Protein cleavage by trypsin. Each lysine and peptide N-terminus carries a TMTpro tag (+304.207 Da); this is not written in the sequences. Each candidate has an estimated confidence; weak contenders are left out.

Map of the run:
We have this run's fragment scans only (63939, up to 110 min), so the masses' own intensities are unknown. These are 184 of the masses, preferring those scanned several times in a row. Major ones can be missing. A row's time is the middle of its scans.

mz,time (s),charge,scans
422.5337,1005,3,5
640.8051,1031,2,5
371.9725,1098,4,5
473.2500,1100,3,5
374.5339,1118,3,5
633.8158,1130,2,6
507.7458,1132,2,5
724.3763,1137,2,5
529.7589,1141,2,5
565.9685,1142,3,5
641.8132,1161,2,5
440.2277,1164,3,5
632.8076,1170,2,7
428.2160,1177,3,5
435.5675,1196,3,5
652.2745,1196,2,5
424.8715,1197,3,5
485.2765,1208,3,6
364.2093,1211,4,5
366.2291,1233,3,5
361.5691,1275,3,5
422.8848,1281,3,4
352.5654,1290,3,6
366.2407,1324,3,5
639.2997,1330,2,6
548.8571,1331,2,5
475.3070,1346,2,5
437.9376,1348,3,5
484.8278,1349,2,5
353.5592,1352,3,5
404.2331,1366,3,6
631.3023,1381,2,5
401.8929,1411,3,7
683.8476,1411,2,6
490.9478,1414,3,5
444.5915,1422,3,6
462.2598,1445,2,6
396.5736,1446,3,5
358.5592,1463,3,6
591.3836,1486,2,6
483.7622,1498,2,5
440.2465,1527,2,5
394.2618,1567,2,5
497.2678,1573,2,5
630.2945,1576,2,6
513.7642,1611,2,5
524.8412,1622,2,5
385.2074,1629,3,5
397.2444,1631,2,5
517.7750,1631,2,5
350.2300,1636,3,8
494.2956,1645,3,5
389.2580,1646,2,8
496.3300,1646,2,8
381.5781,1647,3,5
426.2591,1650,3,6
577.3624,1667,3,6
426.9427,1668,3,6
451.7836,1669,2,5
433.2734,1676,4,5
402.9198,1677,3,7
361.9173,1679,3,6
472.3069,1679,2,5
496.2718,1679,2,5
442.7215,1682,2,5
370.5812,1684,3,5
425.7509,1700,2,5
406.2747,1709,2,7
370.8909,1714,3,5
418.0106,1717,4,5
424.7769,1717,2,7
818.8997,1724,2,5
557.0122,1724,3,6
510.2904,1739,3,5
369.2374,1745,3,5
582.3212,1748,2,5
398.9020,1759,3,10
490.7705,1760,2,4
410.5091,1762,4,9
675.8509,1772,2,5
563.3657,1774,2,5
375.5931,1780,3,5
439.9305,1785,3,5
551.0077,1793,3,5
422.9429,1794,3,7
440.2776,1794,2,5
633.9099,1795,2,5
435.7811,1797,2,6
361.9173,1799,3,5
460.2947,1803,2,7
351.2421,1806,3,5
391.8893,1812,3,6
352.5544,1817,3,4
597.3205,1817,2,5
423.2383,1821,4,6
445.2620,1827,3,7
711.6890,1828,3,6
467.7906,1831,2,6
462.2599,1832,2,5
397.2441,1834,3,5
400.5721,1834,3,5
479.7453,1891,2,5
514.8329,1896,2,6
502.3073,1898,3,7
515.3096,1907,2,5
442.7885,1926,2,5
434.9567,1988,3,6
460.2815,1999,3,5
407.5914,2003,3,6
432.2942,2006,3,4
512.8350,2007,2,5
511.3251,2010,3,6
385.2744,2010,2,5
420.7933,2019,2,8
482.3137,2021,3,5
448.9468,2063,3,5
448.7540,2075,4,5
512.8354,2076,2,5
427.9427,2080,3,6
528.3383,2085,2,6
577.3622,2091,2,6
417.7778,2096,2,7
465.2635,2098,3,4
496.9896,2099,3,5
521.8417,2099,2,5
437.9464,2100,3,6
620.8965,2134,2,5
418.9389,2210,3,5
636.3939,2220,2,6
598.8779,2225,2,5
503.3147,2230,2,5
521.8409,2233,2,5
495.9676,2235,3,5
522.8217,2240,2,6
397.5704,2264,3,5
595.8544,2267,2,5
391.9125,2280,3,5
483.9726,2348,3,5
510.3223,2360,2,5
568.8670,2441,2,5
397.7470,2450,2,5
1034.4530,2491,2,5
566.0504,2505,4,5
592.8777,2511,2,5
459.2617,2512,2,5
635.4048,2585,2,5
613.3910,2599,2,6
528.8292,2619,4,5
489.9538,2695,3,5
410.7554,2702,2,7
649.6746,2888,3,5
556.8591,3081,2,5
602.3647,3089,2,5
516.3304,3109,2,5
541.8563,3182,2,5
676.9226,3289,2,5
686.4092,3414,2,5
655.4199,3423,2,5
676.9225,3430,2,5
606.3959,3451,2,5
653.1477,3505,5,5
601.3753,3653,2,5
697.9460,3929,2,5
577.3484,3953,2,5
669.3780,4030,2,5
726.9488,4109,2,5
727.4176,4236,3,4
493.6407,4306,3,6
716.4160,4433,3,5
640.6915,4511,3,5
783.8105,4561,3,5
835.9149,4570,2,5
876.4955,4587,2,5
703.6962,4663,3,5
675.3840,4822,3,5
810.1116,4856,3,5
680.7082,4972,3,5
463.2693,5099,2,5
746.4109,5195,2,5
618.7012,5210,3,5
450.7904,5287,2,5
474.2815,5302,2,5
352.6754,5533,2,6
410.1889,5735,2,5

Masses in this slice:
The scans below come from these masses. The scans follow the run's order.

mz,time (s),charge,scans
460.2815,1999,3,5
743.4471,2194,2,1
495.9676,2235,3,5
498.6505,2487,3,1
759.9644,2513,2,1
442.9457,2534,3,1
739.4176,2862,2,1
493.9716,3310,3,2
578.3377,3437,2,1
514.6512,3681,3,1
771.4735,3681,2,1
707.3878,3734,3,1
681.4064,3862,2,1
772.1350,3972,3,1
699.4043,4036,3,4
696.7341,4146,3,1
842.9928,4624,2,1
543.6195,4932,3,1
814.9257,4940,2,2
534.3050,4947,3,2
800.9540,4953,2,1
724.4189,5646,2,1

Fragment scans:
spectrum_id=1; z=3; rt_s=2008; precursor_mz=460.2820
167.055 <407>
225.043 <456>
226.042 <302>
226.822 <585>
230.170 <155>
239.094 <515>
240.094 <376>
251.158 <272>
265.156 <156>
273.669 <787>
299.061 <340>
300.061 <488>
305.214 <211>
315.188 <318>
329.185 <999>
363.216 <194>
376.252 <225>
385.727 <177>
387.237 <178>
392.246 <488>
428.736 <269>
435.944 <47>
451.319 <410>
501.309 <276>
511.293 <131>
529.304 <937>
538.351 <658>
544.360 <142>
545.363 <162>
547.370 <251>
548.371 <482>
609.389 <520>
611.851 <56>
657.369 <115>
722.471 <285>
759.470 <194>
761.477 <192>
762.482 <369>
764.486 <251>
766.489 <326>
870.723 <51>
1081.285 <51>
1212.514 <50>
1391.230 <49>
Best match: SHQLASK (99%)
Ion assignments: b2++ 265.16 | tag ion 305.21 | b3++ 329.19 | b4++ 385.73 | b1+ 392.25 | y1+ 451.32 | a2+ 501.31 | b2-H2O+ 511.29 | b2+ 529.30 | y2+ 538.35 | y3+ 609.39 | b3+ 657.37 | y4+ 722.47

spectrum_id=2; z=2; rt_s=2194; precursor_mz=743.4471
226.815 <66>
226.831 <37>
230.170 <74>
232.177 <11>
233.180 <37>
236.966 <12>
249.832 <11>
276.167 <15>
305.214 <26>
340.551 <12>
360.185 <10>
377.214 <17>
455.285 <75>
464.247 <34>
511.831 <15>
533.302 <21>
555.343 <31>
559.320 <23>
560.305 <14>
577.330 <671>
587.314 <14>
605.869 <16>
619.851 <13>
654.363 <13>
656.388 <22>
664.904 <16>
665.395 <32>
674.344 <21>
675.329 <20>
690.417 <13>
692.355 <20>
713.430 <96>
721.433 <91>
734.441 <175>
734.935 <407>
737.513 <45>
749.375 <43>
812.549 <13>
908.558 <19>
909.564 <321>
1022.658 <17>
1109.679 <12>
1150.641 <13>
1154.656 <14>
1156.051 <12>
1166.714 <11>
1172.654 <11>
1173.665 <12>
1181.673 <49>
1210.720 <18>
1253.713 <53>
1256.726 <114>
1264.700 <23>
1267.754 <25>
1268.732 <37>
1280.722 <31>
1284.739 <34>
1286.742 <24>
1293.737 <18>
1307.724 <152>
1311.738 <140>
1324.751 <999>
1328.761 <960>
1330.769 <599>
Best match: KGDLSTTR (99%)
Ion assignments: y2+ 276.17 | tag ion 305.21 | y3-NH3+ 360.19 | y3+ 377.21 | y4+ 464.25 | b4++ 511.83 | b5++ 555.34 | y5-H2O+ 559.32 | y5-NH3+ 560.31 | y5+ 577.33 | b6++ 605.87 | b7++ 656.39 | y6-H2O+ 674.34 | y6-NH3+ 675.33 | y6+ 692.36 | prec-H2O++ 734.44 | prec-NH3++ 734.94 | b1+ 737.51 | y7+ 749.38 | b3+ 909.56 | b4+ 1022.66 | b5+ 1109.68 | b6+ 1210.72

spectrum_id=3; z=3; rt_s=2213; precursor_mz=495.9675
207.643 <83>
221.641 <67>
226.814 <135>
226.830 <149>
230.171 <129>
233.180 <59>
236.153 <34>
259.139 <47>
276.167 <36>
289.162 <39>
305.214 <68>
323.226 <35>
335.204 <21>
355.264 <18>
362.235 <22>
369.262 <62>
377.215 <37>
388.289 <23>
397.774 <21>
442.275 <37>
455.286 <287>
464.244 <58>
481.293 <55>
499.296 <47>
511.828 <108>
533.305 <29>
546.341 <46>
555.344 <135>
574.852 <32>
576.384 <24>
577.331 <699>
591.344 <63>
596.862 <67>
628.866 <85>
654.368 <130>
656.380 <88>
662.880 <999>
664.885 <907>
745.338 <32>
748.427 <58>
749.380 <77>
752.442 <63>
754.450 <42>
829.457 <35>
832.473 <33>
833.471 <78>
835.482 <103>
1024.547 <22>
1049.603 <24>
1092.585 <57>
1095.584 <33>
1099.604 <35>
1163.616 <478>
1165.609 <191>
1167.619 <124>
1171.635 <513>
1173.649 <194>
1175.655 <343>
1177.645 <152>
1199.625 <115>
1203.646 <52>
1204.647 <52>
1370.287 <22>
The same neutral mass as scan 2, in a different charge state and at about the same time. The peaks in common include that scan's b4++, b5++, y2+, y3+, y4+, y5+ and y7+.
Best match: KGDLSTTR (99%)
Ion assignments: y2-NH3+ 259.14 | y2+ 276.17 | tag ion 305.21 | b1++ 369.26 | y3+ 377.22 | b2++ 397.77 | b3++ 455.29 | y4+ 464.24 | b4++ 511.83 | b5-H2O++ 546.34 | b5++ 555.34 | y5+ 577.33 | b6-H2O++ 596.86 | y7+ 749.38

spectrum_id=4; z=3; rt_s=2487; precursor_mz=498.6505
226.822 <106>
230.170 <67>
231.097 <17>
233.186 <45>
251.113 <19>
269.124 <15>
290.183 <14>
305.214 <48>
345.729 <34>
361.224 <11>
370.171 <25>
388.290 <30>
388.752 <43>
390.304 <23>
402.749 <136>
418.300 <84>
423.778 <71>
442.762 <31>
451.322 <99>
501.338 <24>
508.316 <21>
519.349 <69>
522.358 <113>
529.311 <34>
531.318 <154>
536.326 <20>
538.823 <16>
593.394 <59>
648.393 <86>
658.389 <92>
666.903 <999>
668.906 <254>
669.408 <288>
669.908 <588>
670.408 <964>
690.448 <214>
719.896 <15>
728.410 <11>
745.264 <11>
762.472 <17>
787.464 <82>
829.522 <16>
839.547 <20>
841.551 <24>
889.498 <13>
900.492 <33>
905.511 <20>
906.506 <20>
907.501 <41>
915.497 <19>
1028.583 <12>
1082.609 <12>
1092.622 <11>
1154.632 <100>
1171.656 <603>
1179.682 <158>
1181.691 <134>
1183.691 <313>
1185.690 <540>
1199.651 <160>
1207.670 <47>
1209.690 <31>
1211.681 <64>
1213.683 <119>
Best match: LTERPAAK (90%)
Ion assignments: tag ion 305.21 | y4++ 345.73 | a1+ 390.30 | b4++ 402.75 | b1+ 418.30 | y5++ 423.78 | b5-NH3++ 442.76 | y1+ 451.32 | b2-H2O+ 501.34 | b2+ 519.35 | y2+ 522.36 | y7++ 538.82 | y3+ 593.39 | b3+ 648.39 | y4+ 690.45 | b4-NH3+ 787.46 | y5-NH3+ 829.52

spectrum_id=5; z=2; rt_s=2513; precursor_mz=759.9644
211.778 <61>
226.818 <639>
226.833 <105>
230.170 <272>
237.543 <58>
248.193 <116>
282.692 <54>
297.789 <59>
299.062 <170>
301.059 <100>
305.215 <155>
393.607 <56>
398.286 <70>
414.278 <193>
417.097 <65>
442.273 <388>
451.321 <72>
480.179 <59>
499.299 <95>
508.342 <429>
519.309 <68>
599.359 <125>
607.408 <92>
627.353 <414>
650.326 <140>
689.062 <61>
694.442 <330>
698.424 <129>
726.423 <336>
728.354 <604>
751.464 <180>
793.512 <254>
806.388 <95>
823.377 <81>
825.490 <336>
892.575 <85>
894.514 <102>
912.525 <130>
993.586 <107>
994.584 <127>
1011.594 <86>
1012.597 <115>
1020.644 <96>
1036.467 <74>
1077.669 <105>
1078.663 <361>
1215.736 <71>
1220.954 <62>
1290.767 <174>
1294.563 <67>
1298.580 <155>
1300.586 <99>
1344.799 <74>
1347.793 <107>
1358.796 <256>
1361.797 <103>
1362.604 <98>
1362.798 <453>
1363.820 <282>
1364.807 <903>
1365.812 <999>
Best match: HGQVVSVGK (99%)
Ion assignments: tag ion 305.22 | a1+ 414.28 | b1+ 442.27 | y1+ 451.32 | b2+ 499.30 | y2+ 508.34 | a3+ 599.36 | y3+ 607.41 | b3+ 627.35 | y4+ 694.44 | a4+ 698.42 | b4+ 726.42 | prec-NH3++ 751.46 | y5+ 793.51 | b5+ 825.49 | y6+ 892.58 | b6-H2O+ 894.51 | b6+ 912.53 | b7-H2O+ 993.59 | b7-H2O+ isotope 994.58 | b7+ 1011.59 | y7+ 1020.64 | y8+ 1077.67

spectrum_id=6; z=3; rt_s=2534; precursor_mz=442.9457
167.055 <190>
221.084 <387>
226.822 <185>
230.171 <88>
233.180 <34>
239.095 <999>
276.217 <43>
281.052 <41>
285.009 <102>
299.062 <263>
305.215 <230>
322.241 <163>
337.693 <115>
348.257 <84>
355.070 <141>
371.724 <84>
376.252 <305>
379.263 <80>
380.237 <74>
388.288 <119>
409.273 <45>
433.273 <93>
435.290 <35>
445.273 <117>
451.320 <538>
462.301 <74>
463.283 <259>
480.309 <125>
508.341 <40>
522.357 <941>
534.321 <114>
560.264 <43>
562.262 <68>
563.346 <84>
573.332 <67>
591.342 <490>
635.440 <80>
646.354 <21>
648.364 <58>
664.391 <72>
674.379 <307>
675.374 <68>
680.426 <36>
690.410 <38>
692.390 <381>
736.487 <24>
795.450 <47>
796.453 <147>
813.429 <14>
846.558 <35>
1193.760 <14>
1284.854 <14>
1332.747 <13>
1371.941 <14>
Best match: ASQTIAK (99%)
Ion assignments: tag ion 305.22 | a1+ 348.26 | b1+ 376.25 | a2+ 435.29 | b2-H2O+ 445.27 | y1+ 451.32 | b2+ 463.28 | y2+ 522.36 | a3+ 563.35 | b3-H2O+ 573.33 | b3+ 591.34 | y3+ 635.44 | a4+ 664.39 | b4-H2O+ 674.38 | b4+ 692.39 | y4+ 736.49

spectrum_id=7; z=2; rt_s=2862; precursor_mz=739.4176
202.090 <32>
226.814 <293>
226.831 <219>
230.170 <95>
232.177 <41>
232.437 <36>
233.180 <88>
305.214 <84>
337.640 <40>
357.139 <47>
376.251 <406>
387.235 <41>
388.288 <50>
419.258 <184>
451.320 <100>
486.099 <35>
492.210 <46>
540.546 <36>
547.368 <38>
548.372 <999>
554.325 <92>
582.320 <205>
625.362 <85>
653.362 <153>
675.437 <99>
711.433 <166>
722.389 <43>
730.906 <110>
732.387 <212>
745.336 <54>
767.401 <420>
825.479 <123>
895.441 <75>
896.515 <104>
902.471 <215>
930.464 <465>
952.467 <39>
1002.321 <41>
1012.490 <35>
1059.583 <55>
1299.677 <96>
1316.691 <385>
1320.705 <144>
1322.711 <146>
Best match: NYANYPK (99%)
Ion assignments: tag ion 305.21 | b1+ 419.26 | y1+ 451.32 | y2+ 548.37 | a2+ 554.33 | b2+ 582.32 | a3+ 625.36 | b3+ 653.36 | y3+ 711.43 | prec-NH3++ 730.91 | b4+ 767.40 | y4+ 825.48 | y5+ 896.52 | a5+ 902.47 | b5+ 930.46 | y6+ 1059.58

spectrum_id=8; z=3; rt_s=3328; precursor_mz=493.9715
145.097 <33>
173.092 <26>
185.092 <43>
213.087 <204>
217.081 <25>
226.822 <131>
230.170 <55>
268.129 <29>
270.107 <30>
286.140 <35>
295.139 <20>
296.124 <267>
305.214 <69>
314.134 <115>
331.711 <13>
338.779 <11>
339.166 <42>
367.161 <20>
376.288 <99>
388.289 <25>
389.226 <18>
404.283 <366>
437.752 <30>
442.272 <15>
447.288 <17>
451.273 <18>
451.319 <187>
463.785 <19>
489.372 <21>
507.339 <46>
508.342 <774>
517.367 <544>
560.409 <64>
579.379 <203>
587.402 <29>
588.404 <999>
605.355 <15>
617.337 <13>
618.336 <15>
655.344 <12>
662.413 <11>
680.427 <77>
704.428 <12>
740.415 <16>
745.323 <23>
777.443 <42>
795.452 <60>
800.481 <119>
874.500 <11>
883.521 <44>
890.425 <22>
Best match: VLAPDTAGK (99%)
Ion assignments: TA-CO internal 145.10 | TA internal 173.09 | PD-CO internal 185.09 | PD internal 213.09 | DT internal 217.08 | PDT-H2O internal 296.12 | tag ion 305.21 | PDT internal 314.13 | y4-H2O++ 331.71 | a1+ 376.29 | y5-H2O++ 389.23 | b1+ 404.28 | y6-H2O++ 437.75 | y1+ 451.32 | a2+ 489.37 | y2+ 508.34 | b2+ 517.37 | a3+ 560.41 | y3+ 579.38 | b3+ 588.40 | y4-H2O+ 662.41 | y4+ 680.43 | y5-H2O+ 777.44 | y5+ 795.45 | b5+ 800.48 | y6-H2O+ 874.50 | b6-H2O+ 883.52

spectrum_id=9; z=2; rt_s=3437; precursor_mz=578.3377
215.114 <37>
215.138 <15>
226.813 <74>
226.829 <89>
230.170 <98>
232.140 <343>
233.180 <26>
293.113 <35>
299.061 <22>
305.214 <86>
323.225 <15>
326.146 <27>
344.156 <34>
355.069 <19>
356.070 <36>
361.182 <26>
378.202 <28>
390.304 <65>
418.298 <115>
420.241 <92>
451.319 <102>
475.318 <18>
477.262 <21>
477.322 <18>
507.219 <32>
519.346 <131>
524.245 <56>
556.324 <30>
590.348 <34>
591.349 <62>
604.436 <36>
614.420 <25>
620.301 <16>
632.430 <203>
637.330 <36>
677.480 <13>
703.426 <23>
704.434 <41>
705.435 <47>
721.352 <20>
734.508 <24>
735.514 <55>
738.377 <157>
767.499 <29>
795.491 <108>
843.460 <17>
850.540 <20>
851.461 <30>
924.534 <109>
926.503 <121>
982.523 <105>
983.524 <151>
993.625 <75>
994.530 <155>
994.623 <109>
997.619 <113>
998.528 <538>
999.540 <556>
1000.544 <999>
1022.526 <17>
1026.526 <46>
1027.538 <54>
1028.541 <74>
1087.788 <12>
Best match: ITLYEGR (99%)
Ion assignments: y2-NH3+ 215.11 | y2+ 232.14 | tag ion 305.21 | y3-NH3+ 344.16 | y3+ 361.18 | TLY internal 378.20 | a1+ 390.30 | b1+ 418.30 | y4-NH3+ 507.22 | b2+ 519.35 | y4+ 524.25 | a3+ 604.44 | b3-H2O+ 614.42 | y5-NH3+ 620.30 | b3+ 632.43 | y5+ 637.33 | y6-NH3+ 721.35 | y6+ 738.38 | a4+ 767.50 | b4+ 795.49 | b5+ 924.53

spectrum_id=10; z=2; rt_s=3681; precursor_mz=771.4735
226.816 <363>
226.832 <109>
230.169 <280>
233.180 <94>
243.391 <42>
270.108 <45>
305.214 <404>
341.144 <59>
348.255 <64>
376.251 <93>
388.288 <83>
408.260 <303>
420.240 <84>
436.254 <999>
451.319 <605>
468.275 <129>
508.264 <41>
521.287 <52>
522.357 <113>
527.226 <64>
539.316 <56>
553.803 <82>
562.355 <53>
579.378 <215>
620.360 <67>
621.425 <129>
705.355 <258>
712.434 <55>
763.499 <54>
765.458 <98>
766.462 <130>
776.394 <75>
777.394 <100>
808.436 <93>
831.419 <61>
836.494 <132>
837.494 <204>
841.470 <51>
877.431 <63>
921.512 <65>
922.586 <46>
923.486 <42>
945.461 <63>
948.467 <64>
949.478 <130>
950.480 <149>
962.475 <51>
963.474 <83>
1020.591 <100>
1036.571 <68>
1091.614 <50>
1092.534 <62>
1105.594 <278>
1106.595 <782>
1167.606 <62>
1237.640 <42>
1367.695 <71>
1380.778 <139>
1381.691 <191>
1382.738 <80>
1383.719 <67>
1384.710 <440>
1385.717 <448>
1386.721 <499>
Best match: DTVTSIVAK (90%)
Ion assignments: tag ion 305.21 | b1+ 420.24 | y1+ 451.32 | b2+ 521.29 | y2+ 522.36 | b3+ 620.36 | y3+ 621.43 | b5+ 808.44 | b6+ 921.51 | y6+ 922.59 | b7+ 1020.59 | b8+ 1091.61
Apparently also in the isolation window: MPGDAWQK/2 at m/z 770.92, with y2+ 579.38 | b4+ 705.36 | y3+ 765.46 | b5+ 776.39 | y4+ 836.49 | b6+ 962.48 | y7+ 1105.59

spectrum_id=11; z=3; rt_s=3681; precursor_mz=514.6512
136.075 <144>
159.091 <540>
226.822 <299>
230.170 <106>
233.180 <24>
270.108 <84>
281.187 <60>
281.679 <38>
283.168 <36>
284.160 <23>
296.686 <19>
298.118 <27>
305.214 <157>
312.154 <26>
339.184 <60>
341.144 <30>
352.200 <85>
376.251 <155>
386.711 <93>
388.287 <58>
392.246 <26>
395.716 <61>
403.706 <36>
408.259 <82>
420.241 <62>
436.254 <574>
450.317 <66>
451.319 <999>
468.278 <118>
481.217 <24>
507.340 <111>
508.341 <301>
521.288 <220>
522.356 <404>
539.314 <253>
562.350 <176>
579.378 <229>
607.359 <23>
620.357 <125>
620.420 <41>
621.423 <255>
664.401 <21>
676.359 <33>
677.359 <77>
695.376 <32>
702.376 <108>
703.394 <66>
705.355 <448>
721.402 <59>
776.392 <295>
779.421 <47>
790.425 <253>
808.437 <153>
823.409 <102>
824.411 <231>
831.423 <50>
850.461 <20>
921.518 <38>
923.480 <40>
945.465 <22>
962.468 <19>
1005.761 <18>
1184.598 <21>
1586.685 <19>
Same neutral mass as scan 10, at another charge and at about the same time. Recurring here: scan 10's b1+, b2+, b3+, b5+, b6+, y1+, y2+ and y3+.
Best match: DTVTSIVAK (99%)
Ion assignments: tag ion 305.21 | a1+ 392.25 | b1+ 420.24 | y1+ 451.32 | b2+ 521.29 | y2+ 522.36 | b3+ 620.36 | y3+ 621.42 | b4-H2O+ 703.39 | b4+ 721.40 | b5-H2O+ 790.43 | b5+ 808.44 | b6+ 921.52

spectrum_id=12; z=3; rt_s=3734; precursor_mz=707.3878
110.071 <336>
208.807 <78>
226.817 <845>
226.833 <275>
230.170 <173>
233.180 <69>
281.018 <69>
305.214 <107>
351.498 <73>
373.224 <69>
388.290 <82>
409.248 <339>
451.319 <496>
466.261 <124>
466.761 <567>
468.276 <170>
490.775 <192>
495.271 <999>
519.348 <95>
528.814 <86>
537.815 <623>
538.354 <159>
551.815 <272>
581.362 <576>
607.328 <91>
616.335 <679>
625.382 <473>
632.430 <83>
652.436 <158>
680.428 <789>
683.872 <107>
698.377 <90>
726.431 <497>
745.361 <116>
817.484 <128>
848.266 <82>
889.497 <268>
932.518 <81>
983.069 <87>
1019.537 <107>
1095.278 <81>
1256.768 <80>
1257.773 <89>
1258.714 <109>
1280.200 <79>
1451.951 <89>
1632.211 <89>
Best match: YLVHDGLEYTSSK (99%)
Ion assignments: Imm-H 110.07 | tag ion 305.21 | b4++ 409.25 | y1+ 451.32 | b5++ 466.76 | b1+ 468.28 | b6++ 495.27 | y2+ 538.35 | b7++ 551.82 | b2+ 581.36 | b8-H2O++ 607.33 | b8++ 616.34 | y3+ 625.38 | a3+ 652.44 | b3+ 680.43 | y4+ 726.43 | b4+ 817.48 | y5+ 889.50 | b5+ 932.52

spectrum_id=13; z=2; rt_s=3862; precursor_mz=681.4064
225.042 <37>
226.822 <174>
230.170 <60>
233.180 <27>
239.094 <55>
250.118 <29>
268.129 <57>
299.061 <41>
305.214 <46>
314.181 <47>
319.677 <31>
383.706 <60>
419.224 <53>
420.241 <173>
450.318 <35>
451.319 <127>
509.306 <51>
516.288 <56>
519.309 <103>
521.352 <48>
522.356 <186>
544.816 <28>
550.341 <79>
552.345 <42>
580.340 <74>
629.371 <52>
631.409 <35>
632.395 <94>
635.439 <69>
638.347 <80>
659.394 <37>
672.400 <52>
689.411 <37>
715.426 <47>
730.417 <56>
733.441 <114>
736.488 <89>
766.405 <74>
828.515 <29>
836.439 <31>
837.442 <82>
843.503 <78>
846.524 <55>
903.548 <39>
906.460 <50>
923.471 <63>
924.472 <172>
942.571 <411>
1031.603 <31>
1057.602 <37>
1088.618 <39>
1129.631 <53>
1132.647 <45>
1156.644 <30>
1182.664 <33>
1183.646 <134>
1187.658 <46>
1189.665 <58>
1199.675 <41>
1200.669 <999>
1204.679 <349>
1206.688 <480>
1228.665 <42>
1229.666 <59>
Best match: DVLTLGQGVR (99%)
Ion assignments: tag ion 305.21 | y3-NH3+ 314.18 | b1+ 420.24 | y5+ 516.29 | b2+ 519.31 | y6+ 629.37 | b3+ 632.40 | prec-H2O++ 672.40 | b4-H2O+ 715.43 | y7+ 730.42 | b4+ 733.44 | b5-H2O+ 828.52 | y8+ 843.50 | b5+ 846.52 | b6+ 903.55 | y9+ 942.57 | b7+ 1031.60 | b8+ 1088.62
Apparently also in the isolation window: GFEQASPSTVTLAK/3 at m/z 682.06, with y1+ 451.32 | b2+ 509.31 | y2+ 522.36 | y3+ 635.44 | b3+ 638.35 | y4+ 736.49 | b4+ 766.41 | b5+ 837.44 | b6+ 924.47

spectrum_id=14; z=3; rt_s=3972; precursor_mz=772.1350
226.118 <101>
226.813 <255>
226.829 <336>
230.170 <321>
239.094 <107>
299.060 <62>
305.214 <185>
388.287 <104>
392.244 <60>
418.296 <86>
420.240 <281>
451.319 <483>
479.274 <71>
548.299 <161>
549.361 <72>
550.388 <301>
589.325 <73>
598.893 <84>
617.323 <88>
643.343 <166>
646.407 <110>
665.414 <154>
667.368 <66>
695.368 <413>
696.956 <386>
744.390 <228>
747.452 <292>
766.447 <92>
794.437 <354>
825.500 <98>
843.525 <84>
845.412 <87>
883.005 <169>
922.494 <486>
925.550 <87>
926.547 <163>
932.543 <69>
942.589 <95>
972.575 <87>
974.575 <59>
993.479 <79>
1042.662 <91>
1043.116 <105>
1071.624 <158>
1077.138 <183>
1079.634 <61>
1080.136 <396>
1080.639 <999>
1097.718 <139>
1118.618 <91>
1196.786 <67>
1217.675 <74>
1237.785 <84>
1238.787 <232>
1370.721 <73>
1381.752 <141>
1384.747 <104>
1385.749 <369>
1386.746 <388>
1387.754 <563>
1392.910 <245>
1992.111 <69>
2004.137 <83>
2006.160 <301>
Best match: DQFVQPVVKDVK (99%)
Ion assignments: tag ion 305.21 | a1+ 392.24 | b1+ 420.24 | y1+ 451.32 | b2+ 548.30 | y4++ 549.36 | y2+ 550.39 | y5++ 598.89 | y3+ 665.41 | a3+ 667.37 | b3+ 695.37 | y7++ 696.96 | b4+ 794.44 | b9++ 825.50 | PVVKD internal 843.53 | b10++ 883.01 | b5+ 922.49 | b11++ 932.54 | PVVKDV internal 942.59 | y4+ 1097.72 | b7+ 1118.62 | y5+ 1196.79 | b8+ 1217.68 | y7+ 1392.91

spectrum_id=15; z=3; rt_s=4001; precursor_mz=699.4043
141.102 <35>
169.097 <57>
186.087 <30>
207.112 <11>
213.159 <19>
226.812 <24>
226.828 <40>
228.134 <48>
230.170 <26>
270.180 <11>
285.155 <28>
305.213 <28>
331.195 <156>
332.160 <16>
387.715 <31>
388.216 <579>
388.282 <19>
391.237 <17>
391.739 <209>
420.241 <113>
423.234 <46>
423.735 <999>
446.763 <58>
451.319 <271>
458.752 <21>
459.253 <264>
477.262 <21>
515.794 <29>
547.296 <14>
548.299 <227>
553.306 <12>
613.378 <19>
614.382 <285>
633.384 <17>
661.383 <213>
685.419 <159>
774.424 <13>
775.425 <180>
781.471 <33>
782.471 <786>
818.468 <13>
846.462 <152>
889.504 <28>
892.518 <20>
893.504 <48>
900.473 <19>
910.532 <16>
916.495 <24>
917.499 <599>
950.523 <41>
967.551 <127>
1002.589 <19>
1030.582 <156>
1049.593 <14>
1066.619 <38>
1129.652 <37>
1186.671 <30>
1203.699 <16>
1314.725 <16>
Best match: N[Deamidated]GALNAAIVGQPAYK (99%)
Ion assignments: PA-CO internal 141.10 | PA internal 169.10 | NA internal 186.09 | IV internal 213.16 | LN internal 228.13 | IVG internal 270.18 | VGQ internal 285.16 | tag ion 305.21 | PAY internal 332.16 | y4++ 391.74 | b1+ 420.24 | y1+ 451.32 | b2-H2O+ 459.25 | b2+ 477.26 | b3+ 548.30 | y2+ 614.38 | a4+ 633.38 | b4+ 661.38 | y3+ 685.42 | b5+ 775.43 | y4+ 782.47 | a6+ 818.47 | b6+ 846.46 | a7+ 889.50 | y5-NH3+ 893.50 | b7-NH3+ 900.47 | y5+ 910.53 | b7+ 917.50 | y6-NH3+ 950.52 | y6+ 967.55 | a8+ 1002.59 | b8+ 1030.58 | y7-NH3+ 1049.59 | y7+ 1066.62 | b9+ 1129.65 | b10+ 1186.67 | b11+ 1314.73

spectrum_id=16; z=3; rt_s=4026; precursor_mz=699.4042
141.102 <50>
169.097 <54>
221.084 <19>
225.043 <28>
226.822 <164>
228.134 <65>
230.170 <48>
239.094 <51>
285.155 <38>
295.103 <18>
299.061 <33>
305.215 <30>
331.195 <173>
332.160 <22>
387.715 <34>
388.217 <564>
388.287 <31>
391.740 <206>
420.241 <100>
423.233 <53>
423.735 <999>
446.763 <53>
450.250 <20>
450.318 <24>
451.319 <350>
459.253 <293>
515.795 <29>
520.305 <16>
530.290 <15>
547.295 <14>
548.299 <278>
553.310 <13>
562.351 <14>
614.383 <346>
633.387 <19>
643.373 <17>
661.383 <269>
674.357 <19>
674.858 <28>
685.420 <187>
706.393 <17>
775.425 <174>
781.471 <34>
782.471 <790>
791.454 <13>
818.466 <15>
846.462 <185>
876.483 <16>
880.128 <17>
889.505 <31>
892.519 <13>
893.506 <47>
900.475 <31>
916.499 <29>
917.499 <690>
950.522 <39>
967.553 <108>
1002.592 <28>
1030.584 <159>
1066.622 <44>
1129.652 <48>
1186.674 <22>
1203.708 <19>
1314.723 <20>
The same precursor as scan 15 and at about the same time. Shared peaks include scan 15's b11+, y1+, y2+, y3+, y4+, y4++, y6+ and y7+.
Best match: N[Deamidated]GALNAAIVGQPAYK (99%)
Ion assignments: PA-CO internal 141.10 | PA internal 169.10 | LN internal 228.13 | VGQ internal 285.16 | tag ion 305.22 | PAY internal 332.16 | y4++ 391.74 | b1+ 420.24 | y1+ 451.32 | b2-H2O+ 459.25 | a3+ 520.31 | b3-H2O+ 530.29 | b3+ 548.30 | y2+ 614.38 | a4+ 633.39 | b4-H2O+ 643.37 | b4+ 661.38 | y3+ 685.42 | b5+ 775.43 | y4+ 782.47 | a6+ 818.47 | b6+ 846.46 | a7+ 889.51 | y5-NH3+ 893.51 | b7-NH3+ 900.48 | b7+ 917.50 | y6-NH3+ 950.52 | y6+ 967.55 | a8+ 1002.59 | b8+ 1030.58 | y7+ 1066.62 | b9+ 1129.65 | b10+ 1186.67 | b11+ 1314.72

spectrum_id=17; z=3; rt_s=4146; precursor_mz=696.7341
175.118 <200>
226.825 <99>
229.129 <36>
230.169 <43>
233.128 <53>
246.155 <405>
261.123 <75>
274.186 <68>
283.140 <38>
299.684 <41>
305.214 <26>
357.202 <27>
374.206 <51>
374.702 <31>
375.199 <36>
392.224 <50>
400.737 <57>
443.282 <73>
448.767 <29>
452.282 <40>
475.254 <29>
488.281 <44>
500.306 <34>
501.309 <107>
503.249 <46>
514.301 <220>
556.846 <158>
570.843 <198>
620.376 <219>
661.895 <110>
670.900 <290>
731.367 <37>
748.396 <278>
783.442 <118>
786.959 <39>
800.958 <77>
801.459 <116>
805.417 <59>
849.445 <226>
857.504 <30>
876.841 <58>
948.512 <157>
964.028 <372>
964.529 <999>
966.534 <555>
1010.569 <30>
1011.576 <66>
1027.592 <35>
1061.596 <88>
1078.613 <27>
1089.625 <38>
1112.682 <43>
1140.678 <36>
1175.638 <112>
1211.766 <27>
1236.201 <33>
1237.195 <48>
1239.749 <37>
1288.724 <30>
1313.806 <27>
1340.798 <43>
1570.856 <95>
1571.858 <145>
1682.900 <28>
Best match: GRPANINLVTPYLEAR (99%)
Ion assignments: y1+ 175.12 | y2-NH3+ 229.13 | PY-CO internal 233.13 | y2+ 246.16 | PY internal 261.12 | PAN internal 283.14 | b3-NH3++ 299.68 | tag ion 305.21 | PYL internal 374.21 | y6++ 374.70 | y3+ 375.20 | b5-NH3++ 392.22 | b5++ 400.74 | b6-NH3++ 448.77 | TPYL internal 475.25 | y4+ 488.28 | b2-NH3+ 501.31 | PYLE internal 503.25 | b7++ 514.30 | b8++ 570.84 | b9++ 620.38 | b10-H2O++ 661.90 | b10++ 670.90 | y6-NH3+ 731.37 | y6+ 748.40 | b5-NH3+ 783.44 | b12++ 800.96 | b12++ isotope 801.46 | y7+ 849.45 | b13++ 857.50 | y8+ 948.51 | b7-NH3+ 1010.57 | b7+ 1027.59 | y9+ 1061.60 | a8+ 1112.68 | b8+ 1140.68 | y10+ 1175.64 | b9+ 1239.75 | y11+ 1288.72 | b10+ 1340.80 | y14+ 1570.86 | y14+ isotope 1571.86

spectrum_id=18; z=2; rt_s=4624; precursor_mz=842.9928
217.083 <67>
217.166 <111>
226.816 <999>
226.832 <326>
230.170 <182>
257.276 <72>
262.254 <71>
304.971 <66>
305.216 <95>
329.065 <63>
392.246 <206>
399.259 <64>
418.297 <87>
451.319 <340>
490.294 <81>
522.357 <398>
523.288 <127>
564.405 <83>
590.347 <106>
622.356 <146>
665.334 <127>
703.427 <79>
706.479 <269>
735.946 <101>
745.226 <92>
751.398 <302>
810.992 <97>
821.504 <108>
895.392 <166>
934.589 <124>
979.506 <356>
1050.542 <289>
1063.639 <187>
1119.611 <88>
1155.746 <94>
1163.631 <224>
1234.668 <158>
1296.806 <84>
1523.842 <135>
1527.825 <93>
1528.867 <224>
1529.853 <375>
Best match: SMVELDALAK (99%)
Ion assignments: tag ion 305.22 | b1+ 392.25 | y1+ 451.32 | y2+ 522.36 | b2+ 523.29 | b3+ 622.36 | y4+ 706.48 | b4+ 751.40 | y5+ 821.50 | y6+ 934.59 | b6+ 979.51 | b7+ 1050.54 | y7+ 1063.64 | b8+ 1163.63 | b9+ 1234.67

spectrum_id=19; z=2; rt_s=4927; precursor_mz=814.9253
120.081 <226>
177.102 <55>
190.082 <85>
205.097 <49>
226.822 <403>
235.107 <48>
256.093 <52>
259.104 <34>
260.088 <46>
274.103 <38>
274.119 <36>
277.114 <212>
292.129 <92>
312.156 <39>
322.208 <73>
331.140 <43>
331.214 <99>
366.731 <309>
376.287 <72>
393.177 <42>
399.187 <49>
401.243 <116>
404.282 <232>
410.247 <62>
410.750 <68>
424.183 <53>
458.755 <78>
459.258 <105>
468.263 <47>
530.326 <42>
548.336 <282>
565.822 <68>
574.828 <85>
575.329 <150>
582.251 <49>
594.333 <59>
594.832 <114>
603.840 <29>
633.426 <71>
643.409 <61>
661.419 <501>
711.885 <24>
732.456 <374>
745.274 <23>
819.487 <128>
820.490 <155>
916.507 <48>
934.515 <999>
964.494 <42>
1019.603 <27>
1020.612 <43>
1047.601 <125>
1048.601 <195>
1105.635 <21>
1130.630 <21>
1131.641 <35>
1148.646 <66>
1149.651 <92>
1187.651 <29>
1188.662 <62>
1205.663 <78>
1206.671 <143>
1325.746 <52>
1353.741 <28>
Best match: VGSLASDITGFSGN (99%)
Ion assignments: Imm-F 120.08 | GF-CO internal 177.10 | y2+ 190.08 | GF internal 205.10 | FS internal 235.11 | ASD-H2O internal 256.09 | y3-H2O+ 259.10 | y3-NH3+ 260.09 | ASD internal 274.10 | GFS-H2O internal 274.12 | y3+ 277.11 | GFS internal 292.13 | a1+ 376.29 | TGFS internal 393.18 | b1+ 404.28 | y4+ 424.18 | b3-H2O+ 530.33 | b3+ 548.34 | y6+ 582.25 | a4+ 633.43 | b4-H2O+ 643.41 | b4+ 661.42 | b5+ 732.46 | b6+ 819.49 | b7-H2O+ 916.51 | b7+ 934.52 | a8+ 1019.60 | b8+ 1047.60 | b9-H2O+ 1130.63 | b9+ 1148.65 | b9+ isotope 1149.65 | b10-H2O+ 1187.65 | b10+ 1205.66

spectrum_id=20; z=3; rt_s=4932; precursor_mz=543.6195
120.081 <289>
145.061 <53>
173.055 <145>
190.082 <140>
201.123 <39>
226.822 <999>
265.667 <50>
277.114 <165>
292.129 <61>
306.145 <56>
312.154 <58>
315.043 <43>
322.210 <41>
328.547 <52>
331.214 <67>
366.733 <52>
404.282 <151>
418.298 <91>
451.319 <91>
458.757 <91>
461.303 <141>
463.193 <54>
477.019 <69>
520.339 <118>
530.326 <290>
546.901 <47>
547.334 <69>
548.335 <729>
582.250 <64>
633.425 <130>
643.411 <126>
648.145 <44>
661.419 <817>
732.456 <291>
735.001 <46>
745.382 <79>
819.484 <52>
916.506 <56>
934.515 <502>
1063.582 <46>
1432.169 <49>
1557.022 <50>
The same neutral mass as scan 19, at another charge and at about the same time. Shared peaks include that scan's b3+, b4+, b5+, b6+, b7+, y2+, y3+ and y6+.
Best match: VGSLASDITGFSGN (99%)
Ion assignments: Imm-F 120.08 | GS internal 145.06 | y2-NH3+ 173.06 | y2+ 190.08 | SL internal 201.12 | y3+ 277.11 | GFS internal 292.13 | TGF internal 306.15 | b1+ 404.28 | b2+ 461.30 | y5-H2O+ 463.19 | a3+ 520.34 | b3-H2O+ 530.33 | b3+ 548.34 | y6+ 582.25 | a4+ 633.43 | b4-H2O+ 643.41 | b4+ 661.42 | b5+ 732.46 | b6+ 819.48 | b7-H2O+ 916.51 | b7+ 934.52

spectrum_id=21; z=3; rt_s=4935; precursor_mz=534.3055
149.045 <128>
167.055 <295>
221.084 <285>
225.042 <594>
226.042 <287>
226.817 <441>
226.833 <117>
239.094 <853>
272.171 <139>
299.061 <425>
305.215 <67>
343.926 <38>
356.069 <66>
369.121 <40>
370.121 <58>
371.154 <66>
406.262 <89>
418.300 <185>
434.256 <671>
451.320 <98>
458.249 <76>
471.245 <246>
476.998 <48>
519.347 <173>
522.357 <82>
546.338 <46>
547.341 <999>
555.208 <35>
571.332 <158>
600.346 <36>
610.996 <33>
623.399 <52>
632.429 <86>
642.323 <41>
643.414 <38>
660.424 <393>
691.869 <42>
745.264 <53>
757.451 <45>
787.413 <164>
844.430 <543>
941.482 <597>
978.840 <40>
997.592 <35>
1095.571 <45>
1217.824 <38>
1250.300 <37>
Best match: ELIPGSELWPR (99%)
Ion assignments: y2+ 272.17 | tag ion 305.22 | PGSE internal 371.15 | a1+ 406.26 | b1+ 434.26 | y3+ 458.25 | y8++ 471.25 | a2+ 519.35 | b2+ 547.34 | y4+ 571.33 | a3+ 632.43 | b3+ 660.42 | y6+ 787.41 | y7+ 844.43 | y8+ 941.48

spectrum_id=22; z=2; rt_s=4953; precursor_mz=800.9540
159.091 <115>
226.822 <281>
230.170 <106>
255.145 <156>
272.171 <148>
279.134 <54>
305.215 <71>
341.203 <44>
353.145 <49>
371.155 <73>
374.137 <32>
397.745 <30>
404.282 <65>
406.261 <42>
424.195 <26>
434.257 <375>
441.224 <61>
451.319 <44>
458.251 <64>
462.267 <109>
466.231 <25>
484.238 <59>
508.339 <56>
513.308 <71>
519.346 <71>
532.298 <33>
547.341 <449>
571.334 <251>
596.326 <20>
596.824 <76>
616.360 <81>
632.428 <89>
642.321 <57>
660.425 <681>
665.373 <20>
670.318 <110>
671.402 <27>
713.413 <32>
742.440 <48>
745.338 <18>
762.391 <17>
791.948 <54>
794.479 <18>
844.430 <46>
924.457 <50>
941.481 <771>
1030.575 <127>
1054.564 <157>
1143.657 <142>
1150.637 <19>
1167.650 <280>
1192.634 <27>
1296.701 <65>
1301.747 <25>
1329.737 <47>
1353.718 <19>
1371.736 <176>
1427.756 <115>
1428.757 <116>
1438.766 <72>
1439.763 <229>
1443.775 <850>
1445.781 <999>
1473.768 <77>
The same neutral mass as scan 21, at another charge and at about the same time. Recurring here: scan 21's b1+, b2+, b3+, y2+, y3+, y4+, y7+ and y8+.
Best match: ELIPGSELWPR (99%)
Ion assignments: Imm-W 159.09 | y2-NH3+ 255.15 | y2+ 272.17 | tag ion 305.22 | PGSE internal 371.16 | a1+ 406.26 | b1+ 434.26 | y3-NH3+ 441.22 | y3+ 458.25 | PGSEL internal 484.24 | a2+ 519.35 | b2+ 547.34 | y4+ 571.33 | a3+ 632.43 | b3+ 660.43 | PGSELW internal 670.32 | prec-H2O++ 791.95 | y7+ 844.43 | y8-NH3+ 924.46 | y8+ 941.48 | b7+ 1030.58 | y9+ 1054.56 | b8+ 1143.66 | y10+ 1167.65 | a9+ 1301.75 | b9+ 1329.74

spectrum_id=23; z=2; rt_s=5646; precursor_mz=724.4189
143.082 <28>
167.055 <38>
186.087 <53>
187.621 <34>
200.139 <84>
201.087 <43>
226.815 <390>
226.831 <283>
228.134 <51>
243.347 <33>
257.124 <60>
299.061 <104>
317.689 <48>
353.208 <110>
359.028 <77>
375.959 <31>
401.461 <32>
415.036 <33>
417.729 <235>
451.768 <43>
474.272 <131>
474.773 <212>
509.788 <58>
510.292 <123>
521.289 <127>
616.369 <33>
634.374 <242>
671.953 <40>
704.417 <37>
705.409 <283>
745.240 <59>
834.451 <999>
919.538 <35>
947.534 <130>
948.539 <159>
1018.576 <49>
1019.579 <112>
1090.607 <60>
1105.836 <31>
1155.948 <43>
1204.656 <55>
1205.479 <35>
Best match: SELAELAANIL (99%)
Ion assignments: AAN internal 257.12 | b2+ 521.29 | b3-H2O+ 616.37 | b3+ 634.37 | b4+ 705.41 | b5+ 834.45 | a6+ 919.54 | b6+ 947.53 | b7+ 1018.58

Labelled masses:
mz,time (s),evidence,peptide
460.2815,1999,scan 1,SHQLASK
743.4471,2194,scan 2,KGDLSTTR
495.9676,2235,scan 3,KGDLSTTR
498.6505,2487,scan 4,LTERPAAK
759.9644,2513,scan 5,HGQVVSVGK
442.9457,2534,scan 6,ASQTIAK
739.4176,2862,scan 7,NYANYPK
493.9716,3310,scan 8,VLAPDTAGK
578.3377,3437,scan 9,ITLYEGR
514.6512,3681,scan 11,DTVTSIVAK
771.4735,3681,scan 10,DTVTSIVAK
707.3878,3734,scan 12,YLVHDGLEYTSSK
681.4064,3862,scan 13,DVLTLGQGVR
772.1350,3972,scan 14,DQFVQPVVKDVK
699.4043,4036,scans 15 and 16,N[Deamidated]GALNAAIVGQPAYK
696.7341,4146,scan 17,GRPANINLVTPYLEAR
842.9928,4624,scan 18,SMVELDALAK
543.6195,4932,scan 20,VGSLASDITGFSGN
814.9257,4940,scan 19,VGSLASDITGFSGN
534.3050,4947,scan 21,ELIPGSELWPR
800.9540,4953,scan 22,ELIPGSELWPR
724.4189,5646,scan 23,SELAELAANIL